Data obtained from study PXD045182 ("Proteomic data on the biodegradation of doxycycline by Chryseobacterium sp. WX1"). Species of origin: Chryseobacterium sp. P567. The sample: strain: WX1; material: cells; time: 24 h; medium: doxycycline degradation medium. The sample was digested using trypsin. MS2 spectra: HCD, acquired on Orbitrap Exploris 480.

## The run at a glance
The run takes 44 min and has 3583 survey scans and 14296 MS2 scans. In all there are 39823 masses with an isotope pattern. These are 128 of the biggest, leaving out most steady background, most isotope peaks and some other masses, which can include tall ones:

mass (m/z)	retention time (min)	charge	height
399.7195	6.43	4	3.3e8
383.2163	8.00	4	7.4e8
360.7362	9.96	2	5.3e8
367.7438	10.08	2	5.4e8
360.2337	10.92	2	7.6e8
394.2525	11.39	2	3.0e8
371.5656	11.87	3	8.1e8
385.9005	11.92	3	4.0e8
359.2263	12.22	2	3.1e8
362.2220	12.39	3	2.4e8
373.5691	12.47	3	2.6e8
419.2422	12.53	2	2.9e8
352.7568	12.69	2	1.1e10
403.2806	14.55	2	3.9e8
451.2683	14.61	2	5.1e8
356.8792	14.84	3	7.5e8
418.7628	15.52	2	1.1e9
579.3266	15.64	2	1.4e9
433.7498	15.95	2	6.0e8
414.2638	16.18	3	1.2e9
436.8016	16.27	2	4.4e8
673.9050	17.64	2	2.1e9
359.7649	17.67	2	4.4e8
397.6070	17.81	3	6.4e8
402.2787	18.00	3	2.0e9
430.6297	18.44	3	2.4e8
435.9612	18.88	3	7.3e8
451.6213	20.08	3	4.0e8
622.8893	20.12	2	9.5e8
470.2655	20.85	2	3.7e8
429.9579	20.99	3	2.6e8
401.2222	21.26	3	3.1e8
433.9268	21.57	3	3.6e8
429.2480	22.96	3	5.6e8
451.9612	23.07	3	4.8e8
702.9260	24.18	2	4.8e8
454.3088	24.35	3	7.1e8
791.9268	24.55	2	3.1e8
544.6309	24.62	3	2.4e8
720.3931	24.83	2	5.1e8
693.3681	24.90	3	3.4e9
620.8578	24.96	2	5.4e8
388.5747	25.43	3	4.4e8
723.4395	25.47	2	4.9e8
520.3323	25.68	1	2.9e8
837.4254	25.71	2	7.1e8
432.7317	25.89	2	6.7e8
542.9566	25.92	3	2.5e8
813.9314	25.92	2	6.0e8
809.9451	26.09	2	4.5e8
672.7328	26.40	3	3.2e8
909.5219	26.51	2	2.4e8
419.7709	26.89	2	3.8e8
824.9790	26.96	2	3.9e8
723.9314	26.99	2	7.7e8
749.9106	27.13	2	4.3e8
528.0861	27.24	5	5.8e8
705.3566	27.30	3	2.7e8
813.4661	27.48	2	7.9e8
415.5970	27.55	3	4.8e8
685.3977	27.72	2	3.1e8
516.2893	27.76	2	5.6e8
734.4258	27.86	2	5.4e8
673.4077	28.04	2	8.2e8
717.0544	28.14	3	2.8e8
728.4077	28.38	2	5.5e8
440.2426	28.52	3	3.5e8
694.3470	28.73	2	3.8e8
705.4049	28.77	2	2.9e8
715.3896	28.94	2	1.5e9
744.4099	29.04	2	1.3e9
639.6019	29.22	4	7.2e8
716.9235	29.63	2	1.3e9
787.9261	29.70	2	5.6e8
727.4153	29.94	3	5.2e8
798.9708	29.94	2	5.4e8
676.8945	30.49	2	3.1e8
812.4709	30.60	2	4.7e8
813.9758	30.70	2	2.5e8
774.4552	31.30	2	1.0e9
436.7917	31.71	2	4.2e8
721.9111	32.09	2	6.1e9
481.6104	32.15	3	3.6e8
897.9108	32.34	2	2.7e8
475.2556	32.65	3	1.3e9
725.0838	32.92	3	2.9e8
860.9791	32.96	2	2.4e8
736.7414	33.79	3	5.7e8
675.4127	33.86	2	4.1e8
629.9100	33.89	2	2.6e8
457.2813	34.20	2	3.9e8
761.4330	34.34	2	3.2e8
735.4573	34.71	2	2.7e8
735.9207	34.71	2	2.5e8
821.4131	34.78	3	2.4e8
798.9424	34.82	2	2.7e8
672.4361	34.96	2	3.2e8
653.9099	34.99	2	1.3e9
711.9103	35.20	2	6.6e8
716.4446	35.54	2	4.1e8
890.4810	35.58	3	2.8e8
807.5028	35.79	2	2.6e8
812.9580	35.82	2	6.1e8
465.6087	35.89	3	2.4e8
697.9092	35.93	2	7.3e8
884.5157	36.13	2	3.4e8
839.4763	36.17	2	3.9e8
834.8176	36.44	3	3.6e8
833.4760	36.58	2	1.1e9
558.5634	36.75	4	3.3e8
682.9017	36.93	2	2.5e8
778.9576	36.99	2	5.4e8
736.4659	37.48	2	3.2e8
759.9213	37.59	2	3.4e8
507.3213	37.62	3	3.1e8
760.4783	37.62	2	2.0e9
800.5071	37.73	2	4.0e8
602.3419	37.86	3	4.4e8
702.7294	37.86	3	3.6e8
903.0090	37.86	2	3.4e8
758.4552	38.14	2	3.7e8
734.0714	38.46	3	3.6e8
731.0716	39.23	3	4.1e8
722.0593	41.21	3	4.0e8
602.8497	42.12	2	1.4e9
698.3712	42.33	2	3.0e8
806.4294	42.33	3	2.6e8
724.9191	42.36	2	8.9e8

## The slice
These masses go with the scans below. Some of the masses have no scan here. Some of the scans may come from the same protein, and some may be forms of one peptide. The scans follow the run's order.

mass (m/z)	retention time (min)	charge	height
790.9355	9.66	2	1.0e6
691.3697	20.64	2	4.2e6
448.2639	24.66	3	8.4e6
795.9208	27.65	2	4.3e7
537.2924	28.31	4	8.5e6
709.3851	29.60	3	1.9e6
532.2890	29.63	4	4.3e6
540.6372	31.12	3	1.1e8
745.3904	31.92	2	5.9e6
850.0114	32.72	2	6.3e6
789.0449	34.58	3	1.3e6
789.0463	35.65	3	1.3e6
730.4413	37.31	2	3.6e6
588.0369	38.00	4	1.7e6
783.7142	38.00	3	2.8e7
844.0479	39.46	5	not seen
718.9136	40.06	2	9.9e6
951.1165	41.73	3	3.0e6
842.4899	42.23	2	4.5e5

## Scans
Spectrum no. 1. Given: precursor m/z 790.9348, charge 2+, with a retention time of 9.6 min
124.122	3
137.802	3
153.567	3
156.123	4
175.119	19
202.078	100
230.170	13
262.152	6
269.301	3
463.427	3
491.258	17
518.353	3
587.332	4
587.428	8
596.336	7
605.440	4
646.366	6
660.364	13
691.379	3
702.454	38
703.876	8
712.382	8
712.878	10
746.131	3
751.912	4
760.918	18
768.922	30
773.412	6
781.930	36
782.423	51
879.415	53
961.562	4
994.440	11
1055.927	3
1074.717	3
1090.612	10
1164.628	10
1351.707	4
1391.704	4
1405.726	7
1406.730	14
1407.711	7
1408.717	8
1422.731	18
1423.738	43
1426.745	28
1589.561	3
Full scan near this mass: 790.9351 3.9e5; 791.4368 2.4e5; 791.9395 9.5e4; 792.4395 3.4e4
ID: [+229.1629]-K[+229.1629]DGTTETQSR
Confidence in the match: fairly confident, 90%
Also possible: none
Source protein: GDP-mannose pyrophosphatase (nudK, A0A411DQG5, Chryseobacterium indologenes)
Explained peaks: 879.415 -> y8, 782.423 -> precursor-NH3++, 702.454 -> b2, 781.930 -> precursor-H2O++, 175.119 -> y1, 491.258 -> y4, 230.170 -> intact tag, 660.364 -> b8++, 994.440 -> y9, 1090.612 -> b6, 703.876 -> b9++, 587.428 -> b1, 596.336 -> b7++, 262.152 -> y2, 961.562 -> b5, 587.332 -> b7-H2O++

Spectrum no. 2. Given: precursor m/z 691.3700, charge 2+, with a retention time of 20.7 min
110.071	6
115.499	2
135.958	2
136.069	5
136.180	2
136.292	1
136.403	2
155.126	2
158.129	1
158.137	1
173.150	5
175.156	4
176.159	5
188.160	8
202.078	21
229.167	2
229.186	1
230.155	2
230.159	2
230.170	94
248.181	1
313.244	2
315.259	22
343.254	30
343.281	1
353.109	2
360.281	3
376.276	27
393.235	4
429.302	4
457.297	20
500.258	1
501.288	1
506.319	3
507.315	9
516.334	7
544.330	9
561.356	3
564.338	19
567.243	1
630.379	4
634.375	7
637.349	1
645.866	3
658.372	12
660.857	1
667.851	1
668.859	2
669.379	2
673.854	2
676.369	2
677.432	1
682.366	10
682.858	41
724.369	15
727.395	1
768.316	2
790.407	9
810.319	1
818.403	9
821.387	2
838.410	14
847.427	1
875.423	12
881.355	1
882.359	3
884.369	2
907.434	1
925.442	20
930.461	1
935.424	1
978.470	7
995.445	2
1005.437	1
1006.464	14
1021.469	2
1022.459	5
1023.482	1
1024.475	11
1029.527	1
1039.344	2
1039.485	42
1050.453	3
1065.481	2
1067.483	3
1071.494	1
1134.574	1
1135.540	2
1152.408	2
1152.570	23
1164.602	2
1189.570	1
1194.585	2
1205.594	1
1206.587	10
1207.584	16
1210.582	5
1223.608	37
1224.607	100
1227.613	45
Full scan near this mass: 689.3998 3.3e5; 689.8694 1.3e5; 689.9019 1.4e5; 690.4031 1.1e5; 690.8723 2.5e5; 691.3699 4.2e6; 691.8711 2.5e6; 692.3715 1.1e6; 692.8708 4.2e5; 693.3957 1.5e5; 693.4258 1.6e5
ID: [+229.1629]-LNSNC[+57.0215]GMK[+229.1629]
Confidence in the match: confident, 99%
Also possible: none
Source protein: Carboxypeptidase Q (EU348_21250, A0A411DT47, Chryseobacterium indologenes)
Explained peaks: 230.170 -> intact tag, 1039.485 -> y7, 682.858 -> precursor-NH3++, 343.254 -> b1, 376.276 -> y1, 315.259 -> a1, 925.442 -> y6, 457.297 -> b2, 564.338 -> y3, 724.369 -> y4, 838.410 -> y5, 1006.464 -> b7, 875.423 -> b6, 658.372 -> b4, 682.366 -> precursor-H2O++, 818.403 -> b5, 544.330 -> b3, 790.407 -> a5, 507.315 -> y2, 978.470 -> a7, 516.334 -> a3, 1022.459 -> y7-NH3, 630.379 -> a4, 429.302 -> a2, 821.387 -> y5-NH3, 1021.469 -> y7-H2O, 907.434 -> y6-H2O, 847.427 -> a6

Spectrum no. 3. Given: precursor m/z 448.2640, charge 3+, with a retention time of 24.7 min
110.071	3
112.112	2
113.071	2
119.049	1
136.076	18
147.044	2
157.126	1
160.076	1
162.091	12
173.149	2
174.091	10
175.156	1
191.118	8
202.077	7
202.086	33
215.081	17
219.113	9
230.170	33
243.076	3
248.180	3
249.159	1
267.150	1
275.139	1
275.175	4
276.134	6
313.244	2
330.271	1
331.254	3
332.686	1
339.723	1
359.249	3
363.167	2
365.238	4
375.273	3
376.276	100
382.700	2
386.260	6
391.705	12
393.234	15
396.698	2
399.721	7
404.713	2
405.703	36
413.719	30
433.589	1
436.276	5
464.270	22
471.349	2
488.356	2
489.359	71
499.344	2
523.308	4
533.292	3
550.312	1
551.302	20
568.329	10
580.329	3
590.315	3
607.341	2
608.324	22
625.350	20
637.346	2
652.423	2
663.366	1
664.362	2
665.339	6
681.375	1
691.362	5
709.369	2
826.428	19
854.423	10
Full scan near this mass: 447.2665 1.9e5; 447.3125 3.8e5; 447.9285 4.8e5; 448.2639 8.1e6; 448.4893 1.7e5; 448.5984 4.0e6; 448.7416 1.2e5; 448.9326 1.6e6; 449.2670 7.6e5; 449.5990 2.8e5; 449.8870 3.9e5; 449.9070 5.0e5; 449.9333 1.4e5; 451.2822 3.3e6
ID: no reliable match

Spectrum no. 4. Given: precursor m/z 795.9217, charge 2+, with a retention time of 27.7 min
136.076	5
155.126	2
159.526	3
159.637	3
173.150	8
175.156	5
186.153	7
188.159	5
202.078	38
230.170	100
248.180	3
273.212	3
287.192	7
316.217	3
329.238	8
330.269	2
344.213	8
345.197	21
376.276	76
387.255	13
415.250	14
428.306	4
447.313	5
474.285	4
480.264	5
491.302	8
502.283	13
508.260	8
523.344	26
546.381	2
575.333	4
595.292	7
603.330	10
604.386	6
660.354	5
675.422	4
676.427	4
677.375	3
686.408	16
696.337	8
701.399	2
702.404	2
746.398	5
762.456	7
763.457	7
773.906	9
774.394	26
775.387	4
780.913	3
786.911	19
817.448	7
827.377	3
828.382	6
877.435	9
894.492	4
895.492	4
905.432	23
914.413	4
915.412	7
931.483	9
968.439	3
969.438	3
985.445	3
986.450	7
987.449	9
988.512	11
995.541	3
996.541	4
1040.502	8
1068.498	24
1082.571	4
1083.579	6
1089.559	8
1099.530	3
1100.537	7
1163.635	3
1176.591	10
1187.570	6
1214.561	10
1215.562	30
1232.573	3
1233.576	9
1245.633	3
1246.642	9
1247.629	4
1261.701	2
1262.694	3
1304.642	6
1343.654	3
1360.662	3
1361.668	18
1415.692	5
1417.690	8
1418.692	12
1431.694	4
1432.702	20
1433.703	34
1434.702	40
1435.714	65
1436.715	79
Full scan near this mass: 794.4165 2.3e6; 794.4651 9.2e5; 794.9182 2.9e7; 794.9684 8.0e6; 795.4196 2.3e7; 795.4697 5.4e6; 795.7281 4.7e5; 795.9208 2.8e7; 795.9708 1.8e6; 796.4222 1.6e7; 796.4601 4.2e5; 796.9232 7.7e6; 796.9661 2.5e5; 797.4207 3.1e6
ID: [+229.1629]-GGASTGNMYFK[+229.1629]
Confidence in the match: confident, 99%
Also possible: none
Source protein: T9SS type A sorting domain-containing protein (EU348_08870, A0A411DLN1, Chryseobacterium indologenes)
Explained peaks: 230.170 -> intact tag, 376.276 -> y1, 1215.562 -> b10, 523.344 -> y2, 774.394 -> b7, 1068.498 -> b9, 905.432 -> b8, 786.911 -> precursor-H2O++, 686.408 -> y3, 415.250 -> b3, 502.283 -> b4, 387.255 -> a3, 988.512 -> y6, 603.330 -> b5, 1176.591 -> y8, 877.435 -> a8, 931.483 -> y5, 1089.559 -> y7, 1040.502 -> a9, 344.213 -> b2, 817.448 -> y4, 287.192 -> b1, 1304.642 -> y10, 1187.570 -> a10, 660.354 -> b6, 136.076 -> imm. Y, 746.398 -> a7, 575.333 -> a5, 1247.629 -> y9, 474.285 -> a4, 316.217 -> a2

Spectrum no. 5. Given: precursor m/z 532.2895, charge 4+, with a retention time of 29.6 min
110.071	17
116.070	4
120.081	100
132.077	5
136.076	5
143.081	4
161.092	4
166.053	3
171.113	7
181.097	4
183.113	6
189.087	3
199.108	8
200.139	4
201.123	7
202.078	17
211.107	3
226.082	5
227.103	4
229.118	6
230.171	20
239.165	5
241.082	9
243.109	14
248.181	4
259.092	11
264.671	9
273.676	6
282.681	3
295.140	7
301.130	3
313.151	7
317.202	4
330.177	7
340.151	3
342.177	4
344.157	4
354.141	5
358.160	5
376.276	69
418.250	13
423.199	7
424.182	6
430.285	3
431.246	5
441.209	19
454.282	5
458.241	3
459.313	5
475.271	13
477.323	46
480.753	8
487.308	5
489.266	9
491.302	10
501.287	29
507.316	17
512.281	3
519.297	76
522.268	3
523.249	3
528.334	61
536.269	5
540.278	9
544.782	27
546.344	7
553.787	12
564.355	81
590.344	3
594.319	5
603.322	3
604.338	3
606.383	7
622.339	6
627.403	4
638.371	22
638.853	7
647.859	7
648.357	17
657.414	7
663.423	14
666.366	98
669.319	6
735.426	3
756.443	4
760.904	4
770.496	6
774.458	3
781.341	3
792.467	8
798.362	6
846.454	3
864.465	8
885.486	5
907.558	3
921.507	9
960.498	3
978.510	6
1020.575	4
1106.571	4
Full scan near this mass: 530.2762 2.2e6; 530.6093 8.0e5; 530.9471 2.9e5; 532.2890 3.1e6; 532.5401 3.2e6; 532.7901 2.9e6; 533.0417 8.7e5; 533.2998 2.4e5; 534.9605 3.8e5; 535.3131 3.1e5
ID: [+229.1629]-STTFPTNQVEEVSTK[+229.1629]
Confidence in the match: confident, 99%
Also possible: none
Source protein: Carbamoyl phosphate synthase small chain (carA, A0A411DL19, Chryseobacterium indologenes)
Explained peaks: 120.081 -> imm. F, 666.366 -> b4, 564.355 -> y3, 519.297 -> b3, 376.276 -> y1, 477.323 -> y2, 501.287 -> b3-H2O, 638.371 -> a4, 230.171 -> intact tag, 441.209 -> PTNQ internal, 648.357 -> b4-H2O, 243.109 -> NQ internal, 663.423 -> y4, 418.250 -> b2, 259.092 -> EE internal, 491.302 -> a3, 921.507 -> y6, 540.278 -> PTNQV internal, 241.082 -> EE-H2O internal, 864.465 -> b6, 792.467 -> y5, 199.108 -> PT internal, 201.123 -> VE-CO internal, 313.151 -> PTN internal, 171.113 -> PT-CO internal, 295.140 -> PTN-H2O internal, 546.344 -> y3-H2O, 229.118 -> VE internal, 978.510 -> b7, 273.676 -> y3-H2O++, 669.319 -> PTNQVE internal, 459.313 -> y2-H2O, 358.160 -> VEE internal, 239.165 -> y2++, 342.177 -> NQV internal, 317.202 -> b1, 344.157 -> TNQ internal, 1020.575 -> y7, 1106.571 -> b8, 161.092 -> ST-CO internal, 181.097 -> PT-H2O internal, 960.498 -> b7-H2O, 340.151 -> VEE-H2O internal, 189.087 -> ST internal, 211.107 -> VE-H2O internal, 846.454 -> b6-H2O, 282.681 -> y3++, 774.458 -> y5-H2O

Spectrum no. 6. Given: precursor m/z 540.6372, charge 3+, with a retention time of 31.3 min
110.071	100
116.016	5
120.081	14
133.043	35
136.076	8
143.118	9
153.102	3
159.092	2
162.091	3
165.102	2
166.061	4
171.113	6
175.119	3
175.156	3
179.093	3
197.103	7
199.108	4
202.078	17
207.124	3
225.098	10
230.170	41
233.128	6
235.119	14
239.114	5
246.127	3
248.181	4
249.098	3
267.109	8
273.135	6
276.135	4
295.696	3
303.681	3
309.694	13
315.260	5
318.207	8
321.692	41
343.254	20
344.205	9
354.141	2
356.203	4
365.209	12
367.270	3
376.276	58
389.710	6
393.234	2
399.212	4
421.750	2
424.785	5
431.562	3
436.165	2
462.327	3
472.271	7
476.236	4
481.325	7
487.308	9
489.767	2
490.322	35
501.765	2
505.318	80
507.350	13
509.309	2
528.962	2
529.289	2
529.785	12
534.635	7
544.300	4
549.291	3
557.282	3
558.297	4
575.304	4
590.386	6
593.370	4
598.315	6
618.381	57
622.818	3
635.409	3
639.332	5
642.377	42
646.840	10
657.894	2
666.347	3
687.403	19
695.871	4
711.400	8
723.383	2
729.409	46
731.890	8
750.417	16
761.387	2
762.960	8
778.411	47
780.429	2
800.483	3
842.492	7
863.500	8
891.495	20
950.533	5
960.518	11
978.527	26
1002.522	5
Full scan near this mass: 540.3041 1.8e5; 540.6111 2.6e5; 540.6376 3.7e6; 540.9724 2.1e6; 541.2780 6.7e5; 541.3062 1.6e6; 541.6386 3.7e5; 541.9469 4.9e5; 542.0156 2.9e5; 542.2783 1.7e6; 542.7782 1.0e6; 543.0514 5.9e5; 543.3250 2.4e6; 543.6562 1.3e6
ID: [+229.1629]-LFQC[+57.0215]LSHEK[+229.1629]
Confidence in the match: confident, 99%
Also possible: none
Source protein: Bifunctional aspartate kinase/homoserine dehydrogenase I (thrA, A0A411DK89, Chryseobacterium indologenes)
Explained peaks: 110.071 -> imm. H, 505.318 -> y2, 376.276 -> y1, 618.381 -> b3, 778.411 -> b4, 729.409 -> y4, 642.377 -> y3, 321.692 -> y3++, 230.170 -> intact tag, 133.043 -> imm. C(cam), 490.322 -> b2, 978.527 -> b6, 343.254 -> b1, 891.495 -> b5, 750.417 -> a4, 120.081 -> imm. F, 365.209 -> y4++, 960.518 -> b6-H2O, 225.098 -> SH internal, 487.308 -> y2-H2O, 267.109 -> HE internal, 711.400 -> y4-H2O, 863.500 -> a5, 842.492 -> y5, 534.635 -> precursor-H2O+++, 197.103 -> SH-CO internal, 590.386 -> a3, 1002.522 -> y6, 315.260 -> a1, 950.533 -> a6, 239.114 -> HE-CO internal, 639.332 -> y8++, 276.135 -> FQ internal, 558.297 -> b7++, 356.203 -> y4-H2O++, 549.291 -> b7-H2O++, 622.818 -> b8++, 249.098 -> HE-H2O internal, 462.327 -> a2, 557.282 -> y7-NH3++, 421.750 -> y5++, 436.165 -> FQC[+57.0215] internal, 354.141 -> SHE internal, 761.387 -> b4-NH3, 501.765 -> y6++

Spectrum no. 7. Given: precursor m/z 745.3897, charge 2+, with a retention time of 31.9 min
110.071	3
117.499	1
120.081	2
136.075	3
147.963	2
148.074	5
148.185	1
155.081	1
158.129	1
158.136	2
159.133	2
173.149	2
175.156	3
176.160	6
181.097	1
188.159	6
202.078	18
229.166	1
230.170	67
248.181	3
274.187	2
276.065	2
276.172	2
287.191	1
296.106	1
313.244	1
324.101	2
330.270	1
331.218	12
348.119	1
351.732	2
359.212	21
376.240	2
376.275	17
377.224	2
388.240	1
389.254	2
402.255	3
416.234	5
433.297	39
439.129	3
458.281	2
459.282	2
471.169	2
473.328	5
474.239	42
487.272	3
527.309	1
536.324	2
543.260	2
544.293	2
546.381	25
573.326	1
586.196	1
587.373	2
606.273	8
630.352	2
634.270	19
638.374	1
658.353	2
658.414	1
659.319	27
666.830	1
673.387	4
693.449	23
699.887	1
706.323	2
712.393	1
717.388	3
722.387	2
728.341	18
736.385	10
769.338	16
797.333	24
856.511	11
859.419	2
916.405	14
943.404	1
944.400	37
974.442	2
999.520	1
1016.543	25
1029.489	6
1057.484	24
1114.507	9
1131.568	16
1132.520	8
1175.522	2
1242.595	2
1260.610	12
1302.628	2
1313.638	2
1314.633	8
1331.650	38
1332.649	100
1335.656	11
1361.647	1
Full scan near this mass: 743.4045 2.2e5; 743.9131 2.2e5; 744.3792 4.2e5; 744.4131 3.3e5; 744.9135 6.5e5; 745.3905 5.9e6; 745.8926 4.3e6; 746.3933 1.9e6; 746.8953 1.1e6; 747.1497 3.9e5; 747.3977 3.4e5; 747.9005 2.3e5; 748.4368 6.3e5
ID: [+229.1629]-EDC[+57.0215]YFLGK[+229.1629]
Confidence in the match: confident, 99%
Also possible: none
Source protein: Ribosome maturation factor RimM (rimM, A0A411DJT9, Chryseobacterium indologenes)
Explained peaks: 230.170 -> intact tag, 474.239 -> b2, 433.297 -> y2, 944.400 -> b5, 1016.543 -> y6, 546.381 -> y3, 1057.484 -> b6, 797.333 -> b4, 693.449 -> y4, 359.212 -> b1, 634.270 -> b3, 376.275 -> y1, 769.338 -> a4, 1131.568 -> y7, 916.405 -> a5, 331.218 -> a1, 856.511 -> y5, 736.385 -> precursor-H2O++, 1114.507 -> b7, 606.273 -> a3, 1029.489 -> a6, 136.075 -> imm. Y, 439.129 -> DC[+57.0215]Y internal, 120.081 -> imm. F, 471.169 -> C[+57.0215]YF internal, 276.065 -> DC[+57.0215] internal, 324.101 -> C[+57.0215]Y internal, 586.196 -> DC[+57.0215]YF internal, 296.106 -> C[+57.0215]Y-CO internal, 999.520 -> y6-NH3

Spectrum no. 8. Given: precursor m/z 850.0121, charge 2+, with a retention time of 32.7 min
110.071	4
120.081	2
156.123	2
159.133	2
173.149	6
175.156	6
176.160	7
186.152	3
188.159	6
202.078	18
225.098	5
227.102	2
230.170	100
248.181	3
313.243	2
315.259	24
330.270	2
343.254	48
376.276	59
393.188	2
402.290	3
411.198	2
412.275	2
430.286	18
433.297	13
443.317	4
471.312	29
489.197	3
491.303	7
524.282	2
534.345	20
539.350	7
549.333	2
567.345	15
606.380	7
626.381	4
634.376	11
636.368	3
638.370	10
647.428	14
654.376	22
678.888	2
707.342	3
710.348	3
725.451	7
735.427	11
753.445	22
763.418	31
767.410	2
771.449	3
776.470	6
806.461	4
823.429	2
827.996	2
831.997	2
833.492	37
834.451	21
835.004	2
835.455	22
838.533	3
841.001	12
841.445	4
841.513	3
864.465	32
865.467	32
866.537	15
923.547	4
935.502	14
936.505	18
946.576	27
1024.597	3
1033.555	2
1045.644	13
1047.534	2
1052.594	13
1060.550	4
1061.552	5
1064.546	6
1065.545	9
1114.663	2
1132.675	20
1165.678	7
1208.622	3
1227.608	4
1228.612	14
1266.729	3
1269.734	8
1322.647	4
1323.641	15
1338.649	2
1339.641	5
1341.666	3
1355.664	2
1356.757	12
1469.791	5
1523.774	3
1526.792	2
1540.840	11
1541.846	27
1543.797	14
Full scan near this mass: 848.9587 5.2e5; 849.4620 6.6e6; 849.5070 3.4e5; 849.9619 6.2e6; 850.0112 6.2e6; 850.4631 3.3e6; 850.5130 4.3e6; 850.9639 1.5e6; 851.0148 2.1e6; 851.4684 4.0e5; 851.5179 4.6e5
ID: [+229.1629]-LSHSVIGEITGK[+229.1629]
Confidence in the match: confident, 99%
Also possible: none
Source protein: Carboxypeptidase Q (EU348_21250, A0A411DT47, Chryseobacterium indologenes)
Explained peaks: 230.170 -> intact tag, 376.276 -> y1, 343.254 -> b1, 833.492 -> y6, 946.576 -> y7, 315.259 -> a1, 753.445 -> b5, 654.376 -> b4, 1132.675 -> y9, 534.345 -> y3, 430.286 -> b2, 866.537 -> b6, 567.345 -> b3, 647.428 -> y4, 1045.644 -> y8, 1052.594 -> b8, 433.297 -> y2, 841.001 -> precursor-H2O++, 1356.757 -> y11, 1269.734 -> y10, 725.451 -> a5, 539.350 -> a3, 1165.678 -> b9, 776.470 -> y5, 225.098 -> SH internal, 110.071 -> imm. H, 923.547 -> b7, 626.381 -> a4, 838.533 -> a6, 636.368 -> b4-H2O, 1266.729 -> b10, 1024.597 -> a8, 402.290 -> a2, 549.333 -> b3-H2O, 411.198 -> SHSV internal, 412.275 -> b2-H2O, 678.888 -> y11++, 1114.663 -> y9-H2O

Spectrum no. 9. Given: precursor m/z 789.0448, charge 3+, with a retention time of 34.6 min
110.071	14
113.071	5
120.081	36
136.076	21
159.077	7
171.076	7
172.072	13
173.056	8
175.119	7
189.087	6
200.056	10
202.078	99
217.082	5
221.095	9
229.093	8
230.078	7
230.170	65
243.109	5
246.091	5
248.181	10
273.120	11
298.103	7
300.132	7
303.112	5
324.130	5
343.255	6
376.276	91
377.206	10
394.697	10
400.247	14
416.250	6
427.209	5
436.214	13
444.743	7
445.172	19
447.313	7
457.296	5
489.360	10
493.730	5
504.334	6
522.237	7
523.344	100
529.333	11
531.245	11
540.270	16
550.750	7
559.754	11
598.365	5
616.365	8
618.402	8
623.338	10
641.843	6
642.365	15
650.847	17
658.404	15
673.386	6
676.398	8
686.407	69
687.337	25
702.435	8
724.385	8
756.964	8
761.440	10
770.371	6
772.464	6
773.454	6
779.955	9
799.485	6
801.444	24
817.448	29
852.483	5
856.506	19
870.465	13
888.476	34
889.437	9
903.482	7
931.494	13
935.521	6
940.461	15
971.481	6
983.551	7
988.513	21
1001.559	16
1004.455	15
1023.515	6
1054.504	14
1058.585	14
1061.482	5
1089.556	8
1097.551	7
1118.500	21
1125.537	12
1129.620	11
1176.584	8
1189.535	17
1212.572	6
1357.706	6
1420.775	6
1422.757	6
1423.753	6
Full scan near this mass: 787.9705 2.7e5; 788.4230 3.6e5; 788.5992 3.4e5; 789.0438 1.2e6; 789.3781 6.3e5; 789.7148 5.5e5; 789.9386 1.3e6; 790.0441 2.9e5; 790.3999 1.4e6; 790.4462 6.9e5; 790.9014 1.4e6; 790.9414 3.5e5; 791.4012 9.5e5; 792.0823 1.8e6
Against scan 4, this peptide measures about 774.28 Da heavier. Recurring here: that scan's y1, y2, y3, y4, y5, y6, y7 and y8. Moved by the same mass: that scan's b1 to 1061.482 (b7 here), b2 to 1118.500 (b8 here), b3 to 1189.535 (b9 here).
ID: [+229.1629]-M[+15.9949]YFTTN[+0.9840]GGASTGNMYFK[+229.1629]
Confidence in the match: confident, 99%
Also possible: none
Source protein: T9SS type A sorting domain-containing protein (EU348_08870, A0A411DLN1, Chryseobacterium indologenes)
Explained peaks: 523.344 -> y2, 376.276 -> y1, 686.407 -> y3, 230.170 -> intact tag, 120.081 -> imm. F, 817.448 -> y4, 687.337 -> b3, 988.513 -> y6, 136.076 -> imm. Y, 1118.500 -> b8, 1189.535 -> b9, 540.270 -> b2, 940.461 -> b6-CH4SO, 1004.455 -> b6, 1054.504 -> b8-CH4SO, 931.494 -> y5, 1125.537 -> b9-CH4SO, 273.120 -> TGN internal, 377.206 -> b1, 623.338 -> b3-CH4SO, 889.437 -> b5, 1089.556 -> y7, 1176.584 -> y8, 724.385 -> b4-CH4SO, 230.078 -> N[+0.9840]GG internal, 1212.572 -> b10-CH4SO, 770.371 -> b4-H2O, 971.481 -> y6-NH3, 303.112 -> GNM internal, 1061.482 -> b7

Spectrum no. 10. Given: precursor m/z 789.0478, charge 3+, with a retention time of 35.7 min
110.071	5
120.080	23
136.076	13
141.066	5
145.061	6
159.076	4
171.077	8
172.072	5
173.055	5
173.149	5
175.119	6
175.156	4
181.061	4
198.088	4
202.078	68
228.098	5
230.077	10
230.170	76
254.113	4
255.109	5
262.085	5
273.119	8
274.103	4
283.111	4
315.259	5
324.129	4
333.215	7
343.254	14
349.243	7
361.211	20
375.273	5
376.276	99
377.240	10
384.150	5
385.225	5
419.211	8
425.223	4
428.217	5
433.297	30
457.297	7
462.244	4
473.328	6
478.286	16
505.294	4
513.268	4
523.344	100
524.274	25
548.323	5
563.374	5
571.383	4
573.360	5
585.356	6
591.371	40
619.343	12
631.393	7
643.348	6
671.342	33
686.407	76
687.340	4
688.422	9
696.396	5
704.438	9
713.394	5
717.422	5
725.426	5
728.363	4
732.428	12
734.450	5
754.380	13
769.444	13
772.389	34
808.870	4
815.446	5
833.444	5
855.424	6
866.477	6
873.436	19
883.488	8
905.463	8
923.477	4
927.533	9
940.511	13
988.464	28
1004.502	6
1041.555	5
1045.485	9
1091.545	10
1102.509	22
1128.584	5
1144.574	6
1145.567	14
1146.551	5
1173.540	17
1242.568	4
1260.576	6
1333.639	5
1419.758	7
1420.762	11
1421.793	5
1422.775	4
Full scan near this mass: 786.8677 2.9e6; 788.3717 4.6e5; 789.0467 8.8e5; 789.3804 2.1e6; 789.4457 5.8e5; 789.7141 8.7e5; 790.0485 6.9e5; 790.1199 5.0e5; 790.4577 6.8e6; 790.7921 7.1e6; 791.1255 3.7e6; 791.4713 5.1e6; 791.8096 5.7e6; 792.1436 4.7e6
The same precursor as scan 9. A modification may sit on another residue here, which would move the fragments between the two sites. Shared peaks include scan 9's y1, y2 and y3.
ID: [+229.1629]-MYFTTN[+0.9840]GGASTGNM[+15.9949]YFK[+229.1629]
Confidence in the match: confident, 99%
Also possible: none
Source protein: T9SS type A sorting domain-containing protein (EU348_08870, A0A411DLN1, Chryseobacterium indologenes)
Explained peaks: 523.344 -> y2, 376.276 -> y1, 230.170 -> intact tag, 686.407 -> y3, 772.389 -> b4, 671.342 -> b3, 988.464 -> b6, 524.274 -> b2, 120.080 -> imm. F, 1102.509 -> b8, 361.211 -> b1, 873.436 -> b5, 1173.540 -> b9, 754.380 -> b4-H2O, 940.511 -> y6-CH4SO, 769.444 -> y4-CH4SO, 136.076 -> imm. Y, 230.077 -> N[+0.9840]GG internal, 1045.485 -> b7, 883.488 -> y5-CH4SO, 273.119 -> TGN internal, 333.215 -> a1, 855.424 -> b5-H2O, 145.061 -> N[+0.9840]G-CO internal, 643.348 -> a3, 1004.502 -> y6, 1260.576 -> b10, 255.109 -> TGN-H2O internal, 1128.584 -> y8-CH4SO, 141.066 -> AS-H2O internal, 173.055 -> N[+0.9840]G internal, 1041.555 -> y7-CH4SO, 172.072 -> GN internal, 833.444 -> y4, 262.085 -> NM[+15.9949] internal, 159.076 -> AS internal, 274.103 -> TN[+0.9840]G internal, 1242.568 -> b10-H2O

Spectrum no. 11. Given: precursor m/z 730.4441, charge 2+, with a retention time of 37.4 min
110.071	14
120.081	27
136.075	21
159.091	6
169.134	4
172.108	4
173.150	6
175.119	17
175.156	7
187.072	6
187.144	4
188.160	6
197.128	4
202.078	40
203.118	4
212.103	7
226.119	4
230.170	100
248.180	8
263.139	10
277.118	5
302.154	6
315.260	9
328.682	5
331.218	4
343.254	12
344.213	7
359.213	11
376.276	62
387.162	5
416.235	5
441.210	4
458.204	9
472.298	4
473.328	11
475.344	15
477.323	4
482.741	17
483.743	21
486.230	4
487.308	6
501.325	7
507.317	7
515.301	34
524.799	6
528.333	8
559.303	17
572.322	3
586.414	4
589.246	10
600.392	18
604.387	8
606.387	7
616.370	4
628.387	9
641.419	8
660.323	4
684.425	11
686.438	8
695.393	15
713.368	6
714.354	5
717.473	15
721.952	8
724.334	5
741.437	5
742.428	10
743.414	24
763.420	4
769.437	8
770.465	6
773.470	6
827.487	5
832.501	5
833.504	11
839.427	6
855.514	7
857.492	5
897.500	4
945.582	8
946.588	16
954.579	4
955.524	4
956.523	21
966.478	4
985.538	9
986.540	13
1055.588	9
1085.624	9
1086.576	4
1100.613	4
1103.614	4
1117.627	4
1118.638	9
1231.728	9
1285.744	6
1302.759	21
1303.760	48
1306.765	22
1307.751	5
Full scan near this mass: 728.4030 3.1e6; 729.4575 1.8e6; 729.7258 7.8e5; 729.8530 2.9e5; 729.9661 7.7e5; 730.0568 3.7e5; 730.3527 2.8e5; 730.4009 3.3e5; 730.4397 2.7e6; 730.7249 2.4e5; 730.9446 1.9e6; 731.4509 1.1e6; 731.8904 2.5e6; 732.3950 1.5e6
ID: [+229.1629]-LGDLDIEVK[+229.1629]
Confidence in the match: confident, 99%
Also possible: none
Source protein: Patatin (EU348_09980, A0A411DMB3, Chryseobacterium indologenes)
Explained peaks: 230.170 -> intact tag, 376.276 -> y1, 515.301 -> b3, 743.414 -> b5, 600.392 -> a4, 475.344 -> y2, 717.473 -> y4, 343.254 -> b1, 315.260 -> a1, 628.387 -> b4, 985.538 -> b7, 604.387 -> y3, 945.582 -> y6, 487.308 -> a3, 832.501 -> y5, 1117.627 -> y8, 1100.613 -> y8-NH3

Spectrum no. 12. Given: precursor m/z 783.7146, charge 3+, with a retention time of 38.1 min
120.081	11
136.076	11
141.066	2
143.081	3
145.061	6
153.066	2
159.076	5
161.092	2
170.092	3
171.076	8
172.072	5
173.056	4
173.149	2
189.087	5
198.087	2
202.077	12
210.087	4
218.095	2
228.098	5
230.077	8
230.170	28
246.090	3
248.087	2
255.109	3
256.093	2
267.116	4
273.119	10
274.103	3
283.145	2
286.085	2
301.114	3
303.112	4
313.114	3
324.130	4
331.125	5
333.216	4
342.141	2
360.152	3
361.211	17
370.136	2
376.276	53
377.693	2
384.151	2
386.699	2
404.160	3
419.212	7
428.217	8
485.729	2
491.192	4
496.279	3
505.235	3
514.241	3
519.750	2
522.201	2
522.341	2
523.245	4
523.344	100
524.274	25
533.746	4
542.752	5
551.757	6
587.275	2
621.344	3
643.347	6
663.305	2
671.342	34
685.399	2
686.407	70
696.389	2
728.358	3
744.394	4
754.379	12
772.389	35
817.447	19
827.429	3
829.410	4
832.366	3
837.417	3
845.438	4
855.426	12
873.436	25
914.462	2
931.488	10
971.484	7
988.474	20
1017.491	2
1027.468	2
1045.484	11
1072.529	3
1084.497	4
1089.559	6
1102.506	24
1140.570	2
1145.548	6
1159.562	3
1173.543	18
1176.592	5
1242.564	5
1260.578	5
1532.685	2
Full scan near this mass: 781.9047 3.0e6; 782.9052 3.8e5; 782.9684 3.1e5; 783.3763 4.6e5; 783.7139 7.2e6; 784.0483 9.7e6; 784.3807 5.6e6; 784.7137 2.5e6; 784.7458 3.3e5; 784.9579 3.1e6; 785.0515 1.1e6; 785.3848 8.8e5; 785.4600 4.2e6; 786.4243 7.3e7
Compared with scan 9, this peptide measures about 15.99 Da lighter. Recurring here: scan 9's y1, y2, y3, y4, y5, y7 and y8. Shifted by that mass: that scan's b1 to 361.211, b2 to 524.274, b3 to 671.342, b5 to 873.436, b7 to 1045.484.
ID: [+229.1629]-MYFTTN[+0.9840]GGASTGNMYFK[+229.1629]
Confidence in the match: confident, 99%
Also possible: none
Source protein: T9SS type A sorting domain-containing protein (EU348_08870, A0A411DLN1, Chryseobacterium indologenes)
Explained peaks: 523.344 -> y2, 686.407 -> y3, 376.276 -> y1, 772.389 -> b4, 671.342 -> b3, 230.170 -> intact tag, 873.436 -> b5, 524.274 -> b2, 1102.506 -> b8, 817.447 -> y4, 1173.543 -> b9, 361.211 -> b1, 855.426 -> b5-H2O, 754.379 -> b4-H2O, 136.076 -> imm. Y, 120.081 -> imm. F, 1045.484 -> b7, 273.119 -> TGN internal, 931.488 -> y5, 171.076 -> ST-H2O internal, 230.077 -> N[+0.9840]GG internal, 971.484 -> y6-NH3, 643.347 -> a3, 1145.548 -> a9, 145.061 -> N[+0.9840]G-CO internal, 1089.559 -> y7, 189.087 -> ST internal, 1176.592 -> y8, 159.076 -> AS internal, 172.072 -> GN internal, 1242.564 -> b10-H2O, 331.125 -> TN[+0.9840]GG internal, 1260.578 -> b10, 173.056 -> N[+0.9840]G internal, 744.394 -> a4, 333.216 -> a1, 303.112 -> GNM internal, 845.438 -> a5, 1084.497 -> b8-H2O, 274.103 -> TN[+0.9840]G internal, 360.152 -> STGN internal, 496.279 -> a2, 255.109 -> TGN-H2O internal, 1159.562 -> y8-NH3, 301.114 -> N[+0.9840]GGA internal, 404.160 -> TGNM internal, 1072.529 -> y7-NH3, 246.090 -> NM internal, 141.066 -> AS-H2O internal, 161.092 -> ST-CO internal, 256.093 -> TN[+0.9840]G-H2O internal, 1017.491 -> a7, 218.095 -> NM-CO internal, 1027.468 -> b7-H2O, 914.462 -> y5-NH3, 1532.685 -> b13

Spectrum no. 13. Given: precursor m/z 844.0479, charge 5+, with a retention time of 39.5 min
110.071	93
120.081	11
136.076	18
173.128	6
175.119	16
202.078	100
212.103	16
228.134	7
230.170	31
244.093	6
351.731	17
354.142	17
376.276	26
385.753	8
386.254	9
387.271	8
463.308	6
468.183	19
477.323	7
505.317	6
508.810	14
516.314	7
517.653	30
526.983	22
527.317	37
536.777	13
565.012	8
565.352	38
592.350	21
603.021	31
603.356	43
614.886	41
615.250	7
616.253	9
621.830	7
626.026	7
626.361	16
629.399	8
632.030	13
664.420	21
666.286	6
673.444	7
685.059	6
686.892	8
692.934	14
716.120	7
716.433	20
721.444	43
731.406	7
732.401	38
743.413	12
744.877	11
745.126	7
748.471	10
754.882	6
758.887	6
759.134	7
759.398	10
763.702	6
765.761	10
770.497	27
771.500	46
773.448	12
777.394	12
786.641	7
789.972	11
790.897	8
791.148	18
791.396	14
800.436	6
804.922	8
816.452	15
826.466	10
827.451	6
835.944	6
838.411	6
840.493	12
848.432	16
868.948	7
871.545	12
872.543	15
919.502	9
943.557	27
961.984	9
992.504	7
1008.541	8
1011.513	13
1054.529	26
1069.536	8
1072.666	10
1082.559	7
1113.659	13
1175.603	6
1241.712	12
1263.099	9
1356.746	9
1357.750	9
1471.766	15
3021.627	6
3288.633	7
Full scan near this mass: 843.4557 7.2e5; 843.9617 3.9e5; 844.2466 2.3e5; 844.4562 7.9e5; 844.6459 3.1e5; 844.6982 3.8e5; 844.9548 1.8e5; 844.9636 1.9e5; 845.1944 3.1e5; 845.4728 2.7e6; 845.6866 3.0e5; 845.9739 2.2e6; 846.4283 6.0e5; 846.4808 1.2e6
ID: [+229.1629]-K[+229.1629]DQSVIVVGGHLDSWDVGEGAHDDGAGIVQSIEVLR
Confidence in the match: confident, 99%
Also possible: none
Source protein: Carboxypeptidase Q (EU348_21250, A0A411DT47, Chryseobacterium indologenes)
Explained peaks: 110.071 -> imm. H, 603.356 -> b13+++ 13C, 721.444 -> b10++, 614.886 -> b7++, 732.401 -> b16+++, 565.352 -> b6++, 527.317 -> b11+++ 13C, 603.021 -> b13+++, 230.170 -> intact tag, 943.557 -> y8, 526.983 -> b11+++, 664.420 -> b8++, 716.433 -> y6, 351.731 -> b2++, 175.119 -> y1, 1471.766 -> y14, 508.810 -> b5++, 692.934 -> b9++, 1113.659 -> y10, 1011.513 -> y20++, 632.030 -> b14+++, 1241.712 -> y12, 789.972 -> b11++, 1263.099 -> y24++, 961.984 -> y19++, 1357.750 -> y13 13C, 1356.746 -> y13, 629.399 -> y5, 387.271 -> y3, 804.922 -> y15++, 516.314 -> y4, 992.504 -> b24+++, 868.948 -> y17++, 244.093 -> GEG internal, 827.451 -> b19+++

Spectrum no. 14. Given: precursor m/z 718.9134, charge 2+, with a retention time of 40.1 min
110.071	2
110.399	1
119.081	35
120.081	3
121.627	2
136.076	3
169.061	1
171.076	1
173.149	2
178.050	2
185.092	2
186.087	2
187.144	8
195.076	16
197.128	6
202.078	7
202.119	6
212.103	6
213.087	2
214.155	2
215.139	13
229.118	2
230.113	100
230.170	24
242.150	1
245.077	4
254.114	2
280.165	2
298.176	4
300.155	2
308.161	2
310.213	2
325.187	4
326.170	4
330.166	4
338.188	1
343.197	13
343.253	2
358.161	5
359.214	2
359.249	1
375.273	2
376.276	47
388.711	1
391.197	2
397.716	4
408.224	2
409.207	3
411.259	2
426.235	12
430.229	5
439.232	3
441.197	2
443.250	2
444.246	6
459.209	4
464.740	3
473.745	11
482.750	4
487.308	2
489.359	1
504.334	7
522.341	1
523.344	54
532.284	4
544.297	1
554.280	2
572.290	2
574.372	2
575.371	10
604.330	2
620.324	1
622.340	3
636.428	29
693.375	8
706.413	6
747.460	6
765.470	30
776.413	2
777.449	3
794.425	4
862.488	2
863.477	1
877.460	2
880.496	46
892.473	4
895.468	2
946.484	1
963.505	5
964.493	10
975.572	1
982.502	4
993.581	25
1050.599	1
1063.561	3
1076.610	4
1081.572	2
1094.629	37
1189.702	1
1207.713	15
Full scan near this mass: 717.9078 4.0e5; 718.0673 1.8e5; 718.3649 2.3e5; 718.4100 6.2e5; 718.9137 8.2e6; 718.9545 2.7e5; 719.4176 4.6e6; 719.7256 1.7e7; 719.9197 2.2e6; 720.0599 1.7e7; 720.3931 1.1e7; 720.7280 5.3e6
ID: TQITLDELFK[+229.1629]
Confidence in the match: confident, 99%
Also possible: none
Source protein: Carbamoyl phosphate synthase small chain (carA, A0A411DL19, Chryseobacterium indologenes)
Explained peaks: 230.113 -> b2, 523.344 -> y2, 376.276 -> y1, 880.496 -> y5, 1094.629 -> y7, 765.470 -> y4, 636.428 -> y3, 993.581 -> y6, 230.170 -> intact tag, 1207.713 -> y8, 343.197 -> b3, 215.139 -> IT internal, 426.235 -> b4-H2O, 187.144 -> IT-CO internal, 747.460 -> y4-H2O, 444.246 -> b4, 197.128 -> IT-H2O internal, 212.103 -> b2-H2O, 202.119 -> a2, 358.161 -> LDE internal, 330.166 -> TLD internal, 325.187 -> b3-H2O, 459.209 -> TLDE internal, 245.077 -> DE internal, 326.170 -> b3-NH3, 1076.610 -> y7-H2O, 120.081 -> imm. F, 213.087 -> b2-NH3, 214.155 -> QI-CO internal, 229.118 -> LD internal, 443.250 -> ITLD internal, 862.488 -> y5-H2O, 242.150 -> QI internal, 1189.702 -> y8-H2O, 975.572 -> y6-H2O, 359.249 -> y1-NH3, 863.477 -> y5-NH3

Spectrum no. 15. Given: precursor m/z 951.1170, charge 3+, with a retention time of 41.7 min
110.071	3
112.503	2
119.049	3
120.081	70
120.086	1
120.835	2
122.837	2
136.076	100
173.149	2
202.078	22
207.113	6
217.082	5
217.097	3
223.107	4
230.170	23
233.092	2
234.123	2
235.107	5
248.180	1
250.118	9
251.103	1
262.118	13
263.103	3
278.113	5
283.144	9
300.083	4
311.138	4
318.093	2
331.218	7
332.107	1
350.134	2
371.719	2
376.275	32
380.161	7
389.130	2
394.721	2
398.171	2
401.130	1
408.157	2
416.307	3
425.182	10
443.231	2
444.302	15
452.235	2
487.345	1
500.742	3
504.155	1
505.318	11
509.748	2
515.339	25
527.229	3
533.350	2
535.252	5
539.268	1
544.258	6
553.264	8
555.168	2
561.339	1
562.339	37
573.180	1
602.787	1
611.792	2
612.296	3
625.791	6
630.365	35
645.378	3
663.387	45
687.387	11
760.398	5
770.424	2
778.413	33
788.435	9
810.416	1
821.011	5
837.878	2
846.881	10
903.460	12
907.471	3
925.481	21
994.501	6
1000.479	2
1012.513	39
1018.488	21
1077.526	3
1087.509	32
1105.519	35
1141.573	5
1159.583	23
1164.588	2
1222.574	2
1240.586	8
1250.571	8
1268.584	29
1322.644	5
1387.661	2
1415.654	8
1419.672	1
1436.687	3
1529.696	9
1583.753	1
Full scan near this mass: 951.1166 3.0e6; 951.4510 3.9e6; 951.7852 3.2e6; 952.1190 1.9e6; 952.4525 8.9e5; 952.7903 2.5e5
ID: [+229.1629]-TIAN[+0.9840]GTDDSYFNYFSFDTGEK[+229.1629]
Confidence in the match: confident, 99%
Also possible: none
Source protein: T9SS type A sorting domain-containing protein (EU348_08870, A0A411DLN1, Chryseobacterium indologenes)
Explained peaks: 136.076 -> imm. Y, 120.081 -> imm. F, 663.387 -> y4, 1012.513 -> y7, 562.339 -> y3, 1105.519 -> b9, 630.365 -> b4, 778.413 -> y5, 376.275 -> y1, 1087.509 -> b9-H2O, 1268.584 -> b10, 515.339 -> b3, 1159.583 -> y8, 230.170 -> intact tag, 1018.488 -> b8, 925.481 -> y6, 444.302 -> b2, 262.118 -> FN internal, 903.460 -> b7, 687.387 -> b5, 505.318 -> y2, 425.182 -> YFN internal, 788.435 -> b6, 1529.696 -> b12, 283.144 -> YF-CO internal, 250.118 -> NY-CO internal, 1240.586 -> a10, 1250.571 -> b10-H2O, 1415.654 -> b11, 380.161 -> SYF-H2O internal, 331.218 -> b1, 207.113 -> FS-CO internal, 994.501 -> y7-H2O, 235.107 -> FS internal, 278.113 -> NY internal, 1141.573 -> y8-H2O, 760.398 -> y5-H2O, 1322.644 -> y9, 217.082 -> TD internal, 311.138 -> YF internal, 300.083 -> DDS-H2O internal, 223.107 -> SY-CO internal, 645.378 -> y4-H2O, 217.097 -> FS-H2O internal, 1436.687 -> y10, 263.103 -> FD internal, 416.307 -> a2, 907.471 -> y6-H2O, 1077.526 -> a9, 1387.661 -> a11, 770.424 -> b6-H2O, 1000.479 -> b8-H2O, 350.134 -> SFD internal, 234.123 -> FN-CO internal, 233.092 -> SY-H2O internal, 318.093 -> DDS internal, 398.171 -> SYF internal, 389.130 -> N[+0.9840]GTD internal, 332.107 -> TDD internal, 487.345 -> a3, 251.103 -> SY internal, 1583.753 -> y11, 1419.672 -> y10-NH3

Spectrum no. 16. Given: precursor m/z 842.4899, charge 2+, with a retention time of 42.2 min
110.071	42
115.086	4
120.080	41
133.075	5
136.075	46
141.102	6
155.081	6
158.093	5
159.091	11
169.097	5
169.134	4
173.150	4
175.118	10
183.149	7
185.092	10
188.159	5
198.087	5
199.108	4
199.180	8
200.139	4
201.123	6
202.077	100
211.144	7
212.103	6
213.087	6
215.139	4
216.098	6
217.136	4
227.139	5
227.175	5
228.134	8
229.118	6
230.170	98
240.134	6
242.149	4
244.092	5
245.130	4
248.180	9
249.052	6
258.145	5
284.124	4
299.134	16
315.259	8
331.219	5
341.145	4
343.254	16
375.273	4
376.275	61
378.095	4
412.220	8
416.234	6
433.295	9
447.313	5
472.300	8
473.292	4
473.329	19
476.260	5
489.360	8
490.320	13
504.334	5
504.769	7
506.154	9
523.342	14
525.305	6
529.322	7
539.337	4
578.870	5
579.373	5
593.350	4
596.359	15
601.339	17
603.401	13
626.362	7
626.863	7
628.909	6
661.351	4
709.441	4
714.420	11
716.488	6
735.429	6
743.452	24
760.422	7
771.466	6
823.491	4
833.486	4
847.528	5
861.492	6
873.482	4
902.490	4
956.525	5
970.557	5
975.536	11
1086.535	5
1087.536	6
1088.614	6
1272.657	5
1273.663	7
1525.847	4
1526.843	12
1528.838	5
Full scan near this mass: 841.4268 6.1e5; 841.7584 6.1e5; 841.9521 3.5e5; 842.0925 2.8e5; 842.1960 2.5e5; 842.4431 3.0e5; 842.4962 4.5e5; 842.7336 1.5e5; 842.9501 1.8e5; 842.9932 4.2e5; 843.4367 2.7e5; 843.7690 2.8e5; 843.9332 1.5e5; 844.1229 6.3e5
ID: [+229.1629]-LEEIFNIGYK[+229.1629]
Confidence in the match: confident, 99%
Also possible: none
Source protein: Patatin (EU348_09980, A0A411DMB3, Chryseobacterium indologenes)
Explained peaks: 230.170 -> intact tag, 376.275 -> y1, 136.075 -> imm. Y, 120.080 -> imm. F, 601.339 -> b3, 343.254 -> b1, 596.359 -> y3, 975.536 -> b6, 714.420 -> b4, 472.300 -> b2, 315.259 -> a1, 1088.614 -> b7, 861.492 -> b5, 970.557 -> y6, 539.337 -> y2, 823.491 -> y5, 833.486 -> precursor-H2O++, 709.441 -> y4

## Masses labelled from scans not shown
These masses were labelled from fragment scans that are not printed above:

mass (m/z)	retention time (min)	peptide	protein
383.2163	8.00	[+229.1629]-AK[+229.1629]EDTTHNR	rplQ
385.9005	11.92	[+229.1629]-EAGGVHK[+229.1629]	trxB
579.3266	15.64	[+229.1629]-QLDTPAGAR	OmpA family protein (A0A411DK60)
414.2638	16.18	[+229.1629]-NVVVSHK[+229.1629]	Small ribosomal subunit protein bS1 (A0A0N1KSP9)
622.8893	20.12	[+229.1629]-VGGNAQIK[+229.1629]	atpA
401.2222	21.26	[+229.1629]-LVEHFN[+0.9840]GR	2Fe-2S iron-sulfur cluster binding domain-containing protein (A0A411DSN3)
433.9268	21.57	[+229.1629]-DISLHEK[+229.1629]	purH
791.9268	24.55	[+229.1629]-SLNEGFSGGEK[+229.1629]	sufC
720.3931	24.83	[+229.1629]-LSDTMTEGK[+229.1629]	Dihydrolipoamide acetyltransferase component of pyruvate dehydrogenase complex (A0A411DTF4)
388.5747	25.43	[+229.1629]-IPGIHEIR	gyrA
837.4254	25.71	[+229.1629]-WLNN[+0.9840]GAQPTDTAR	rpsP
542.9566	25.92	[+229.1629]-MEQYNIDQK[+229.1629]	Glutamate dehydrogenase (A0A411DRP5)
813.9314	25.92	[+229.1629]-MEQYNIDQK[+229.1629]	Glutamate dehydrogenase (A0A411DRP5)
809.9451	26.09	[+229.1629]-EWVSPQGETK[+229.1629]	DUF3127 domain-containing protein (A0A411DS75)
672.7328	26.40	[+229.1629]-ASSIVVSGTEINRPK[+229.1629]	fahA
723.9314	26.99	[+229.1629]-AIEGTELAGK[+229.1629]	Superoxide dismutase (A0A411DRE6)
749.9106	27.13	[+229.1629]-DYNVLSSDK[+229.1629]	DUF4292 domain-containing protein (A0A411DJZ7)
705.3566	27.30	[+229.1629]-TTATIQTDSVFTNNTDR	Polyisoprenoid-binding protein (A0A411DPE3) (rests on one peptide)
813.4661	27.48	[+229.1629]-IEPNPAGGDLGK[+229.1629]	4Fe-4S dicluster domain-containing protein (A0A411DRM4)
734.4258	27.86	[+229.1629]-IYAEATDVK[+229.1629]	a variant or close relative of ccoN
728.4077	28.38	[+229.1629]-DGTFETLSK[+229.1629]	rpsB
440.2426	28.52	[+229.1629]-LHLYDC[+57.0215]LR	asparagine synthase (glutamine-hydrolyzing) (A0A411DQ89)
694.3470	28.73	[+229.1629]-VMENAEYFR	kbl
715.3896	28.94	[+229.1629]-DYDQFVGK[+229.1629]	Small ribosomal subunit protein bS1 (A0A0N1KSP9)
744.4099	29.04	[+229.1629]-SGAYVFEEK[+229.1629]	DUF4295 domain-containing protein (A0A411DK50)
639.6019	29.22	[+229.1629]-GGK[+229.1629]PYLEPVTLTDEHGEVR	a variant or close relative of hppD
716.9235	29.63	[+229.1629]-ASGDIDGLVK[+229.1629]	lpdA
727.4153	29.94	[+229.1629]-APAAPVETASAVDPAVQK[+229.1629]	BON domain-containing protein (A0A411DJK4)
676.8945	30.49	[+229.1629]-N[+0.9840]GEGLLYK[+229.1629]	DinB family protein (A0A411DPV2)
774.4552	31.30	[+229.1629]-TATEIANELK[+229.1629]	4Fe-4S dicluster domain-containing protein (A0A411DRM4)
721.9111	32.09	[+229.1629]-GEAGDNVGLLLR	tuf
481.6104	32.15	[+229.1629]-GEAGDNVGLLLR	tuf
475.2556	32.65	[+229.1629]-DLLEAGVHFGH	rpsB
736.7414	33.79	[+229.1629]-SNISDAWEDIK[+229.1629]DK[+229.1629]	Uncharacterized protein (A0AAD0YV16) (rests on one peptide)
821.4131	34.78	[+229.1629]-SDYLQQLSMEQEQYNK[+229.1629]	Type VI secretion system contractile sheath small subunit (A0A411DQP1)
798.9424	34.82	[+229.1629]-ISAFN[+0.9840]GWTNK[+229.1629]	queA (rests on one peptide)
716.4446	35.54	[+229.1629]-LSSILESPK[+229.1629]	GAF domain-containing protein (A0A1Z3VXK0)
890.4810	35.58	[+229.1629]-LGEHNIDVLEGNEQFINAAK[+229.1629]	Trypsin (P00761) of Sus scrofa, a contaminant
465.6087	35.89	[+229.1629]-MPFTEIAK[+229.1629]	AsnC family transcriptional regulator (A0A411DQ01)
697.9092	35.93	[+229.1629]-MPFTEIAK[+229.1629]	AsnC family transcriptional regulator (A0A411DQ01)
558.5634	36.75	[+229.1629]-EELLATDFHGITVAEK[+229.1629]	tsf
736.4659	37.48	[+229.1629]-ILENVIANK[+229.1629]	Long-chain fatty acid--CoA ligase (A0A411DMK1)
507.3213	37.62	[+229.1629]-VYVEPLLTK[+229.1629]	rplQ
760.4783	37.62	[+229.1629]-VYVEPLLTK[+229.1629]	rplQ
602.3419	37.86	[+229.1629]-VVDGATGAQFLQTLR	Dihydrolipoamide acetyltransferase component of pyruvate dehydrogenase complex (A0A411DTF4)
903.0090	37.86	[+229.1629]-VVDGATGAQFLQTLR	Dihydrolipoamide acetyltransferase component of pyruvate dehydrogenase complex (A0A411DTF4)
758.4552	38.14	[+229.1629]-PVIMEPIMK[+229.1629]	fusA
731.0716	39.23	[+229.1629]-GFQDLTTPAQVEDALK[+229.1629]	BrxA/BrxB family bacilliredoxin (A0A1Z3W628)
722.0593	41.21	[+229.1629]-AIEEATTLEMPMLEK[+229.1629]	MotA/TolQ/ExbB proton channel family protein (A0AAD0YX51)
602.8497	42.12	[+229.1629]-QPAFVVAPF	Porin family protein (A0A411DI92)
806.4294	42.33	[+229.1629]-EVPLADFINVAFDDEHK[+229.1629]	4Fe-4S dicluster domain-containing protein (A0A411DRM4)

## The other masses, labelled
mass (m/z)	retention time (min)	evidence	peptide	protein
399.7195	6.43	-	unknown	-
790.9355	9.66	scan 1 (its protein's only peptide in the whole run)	[+229.1629]-K[+229.1629]DGTTETQSR	nudK (rests on one peptide)
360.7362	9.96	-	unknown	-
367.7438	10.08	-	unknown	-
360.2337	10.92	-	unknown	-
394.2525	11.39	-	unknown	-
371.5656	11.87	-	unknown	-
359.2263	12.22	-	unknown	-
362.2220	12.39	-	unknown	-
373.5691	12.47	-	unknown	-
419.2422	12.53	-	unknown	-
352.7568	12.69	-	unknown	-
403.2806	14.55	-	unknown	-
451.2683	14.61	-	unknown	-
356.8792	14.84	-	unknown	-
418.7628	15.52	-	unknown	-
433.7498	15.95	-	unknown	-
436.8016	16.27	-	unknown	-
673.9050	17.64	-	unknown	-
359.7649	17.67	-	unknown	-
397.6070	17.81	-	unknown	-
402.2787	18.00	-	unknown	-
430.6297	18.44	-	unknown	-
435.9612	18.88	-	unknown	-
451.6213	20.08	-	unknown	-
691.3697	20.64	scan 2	[+229.1629]-LNSNC[+57.0215]GMK[+229.1629]	Carboxypeptidase Q (A0A411DT47)
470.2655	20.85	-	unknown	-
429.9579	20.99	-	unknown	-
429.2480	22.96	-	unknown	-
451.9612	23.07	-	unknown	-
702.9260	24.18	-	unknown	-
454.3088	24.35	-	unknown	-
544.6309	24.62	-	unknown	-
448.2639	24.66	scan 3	unknown	-
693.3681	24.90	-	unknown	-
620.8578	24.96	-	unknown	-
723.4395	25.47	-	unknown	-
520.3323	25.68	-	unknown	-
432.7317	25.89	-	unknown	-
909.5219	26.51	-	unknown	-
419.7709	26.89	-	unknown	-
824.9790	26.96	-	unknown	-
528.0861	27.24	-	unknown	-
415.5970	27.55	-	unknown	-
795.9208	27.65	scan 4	[+229.1629]-GGASTGNMYFK[+229.1629]	T9SS type A sorting domain-containing protein (A0A411DLN1)
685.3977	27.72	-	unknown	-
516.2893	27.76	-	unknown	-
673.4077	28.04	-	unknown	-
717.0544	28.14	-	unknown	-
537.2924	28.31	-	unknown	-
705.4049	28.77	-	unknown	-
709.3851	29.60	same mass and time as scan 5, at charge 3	[+229.1629]-STTFPTNQVEEVSTK[+229.1629]	carA
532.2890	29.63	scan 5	[+229.1629]-STTFPTNQVEEVSTK[+229.1629]	carA
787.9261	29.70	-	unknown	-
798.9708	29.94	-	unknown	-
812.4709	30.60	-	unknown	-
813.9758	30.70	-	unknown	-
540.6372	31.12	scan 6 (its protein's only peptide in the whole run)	[+229.1629]-LFQC[+57.0215]LSHEK[+229.1629]	thrA (rests on one peptide)
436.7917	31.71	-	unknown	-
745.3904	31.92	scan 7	[+229.1629]-EDC[+57.0215]YFLGK[+229.1629]	rimM
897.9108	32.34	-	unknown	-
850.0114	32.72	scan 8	[+229.1629]-LSHSVIGEITGK[+229.1629]	Carboxypeptidase Q (A0A411DT47)
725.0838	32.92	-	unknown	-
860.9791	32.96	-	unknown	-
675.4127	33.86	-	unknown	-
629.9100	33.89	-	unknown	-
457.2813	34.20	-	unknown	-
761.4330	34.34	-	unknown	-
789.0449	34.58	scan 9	[+229.1629]-M[+15.9949]YFTTN[+0.9840]GGASTGNMYFK[+229.1629]	T9SS type A sorting domain-containing protein (A0A411DLN1)
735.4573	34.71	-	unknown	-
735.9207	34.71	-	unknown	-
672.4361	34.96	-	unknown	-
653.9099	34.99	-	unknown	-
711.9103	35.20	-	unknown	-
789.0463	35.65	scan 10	[+229.1629]-MYFTTN[+0.9840]GGASTGNM[+15.9949]YFK[+229.1629]	T9SS type A sorting domain-containing protein (A0A411DLN1)
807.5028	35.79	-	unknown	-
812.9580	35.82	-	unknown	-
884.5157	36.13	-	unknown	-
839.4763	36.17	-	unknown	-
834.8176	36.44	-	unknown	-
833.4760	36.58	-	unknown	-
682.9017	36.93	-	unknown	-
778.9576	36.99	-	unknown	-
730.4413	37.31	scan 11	[+229.1629]-LGDLDIEVK[+229.1629]	Patatin (A0A411DMB3)
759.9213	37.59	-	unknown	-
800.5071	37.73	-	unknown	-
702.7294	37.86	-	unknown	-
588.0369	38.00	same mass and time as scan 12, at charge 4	[+229.1629]-MYFTTN[+0.9840]GGASTGNMYFK[+229.1629]	T9SS type A sorting domain-containing protein (A0A411DLN1)
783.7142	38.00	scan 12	[+229.1629]-MYFTTN[+0.9840]GGASTGNMYFK[+229.1629]	T9SS type A sorting domain-containing protein (A0A411DLN1)
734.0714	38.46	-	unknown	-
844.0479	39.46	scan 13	[+229.1629]-K[+229.1629]DQSVIVVGGHLDSWDVGEGAHDDGAGIVQSIEVLR	Carboxypeptidase Q (A0A411DT47)
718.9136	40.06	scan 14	TQITLDELFK[+229.1629]	carA
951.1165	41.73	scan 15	[+229.1629]-TIAN[+0.9840]GTDDSYFNYFSFDTGEK[+229.1629]	T9SS type A sorting domain-containing protein (A0A411DLN1)
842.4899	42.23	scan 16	[+229.1629]-LEEIFNIGYK[+229.1629]	Patatin (A0A411DMB3)
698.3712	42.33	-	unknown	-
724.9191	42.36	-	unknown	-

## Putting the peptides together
- Scans 2, 8 and 13: 3 peptides of Carboxypeptidase Q (EU348_21250, A0A411DT47, Chryseobacterium indologenes). These scans cover residues 243-250 and 254-301 of its 452 residues.
- Scans 4, 9, 10, 12 and 15: 3 peptides of T9SS type A sorting domain-containing protein (EU348_08870, A0A411DLN1, Chryseobacterium indologenes). These scans cover residues 196-216 and 312-328 of its 430 residues.
- Scans 5 and 14: 2 peptides of Carbamoyl phosphate synthase small chain (carA, A0A411DL19, Chryseobacterium indologenes). These scans cover residues 92-101 and 146-160 of its 360 residues.
- Scans 11 and 16: 2 peptides of Patatin (EU348_09980, A0A411DMB3, Chryseobacterium indologenes). These scans cover residues 100-108 and 237-246 of its 266 residues.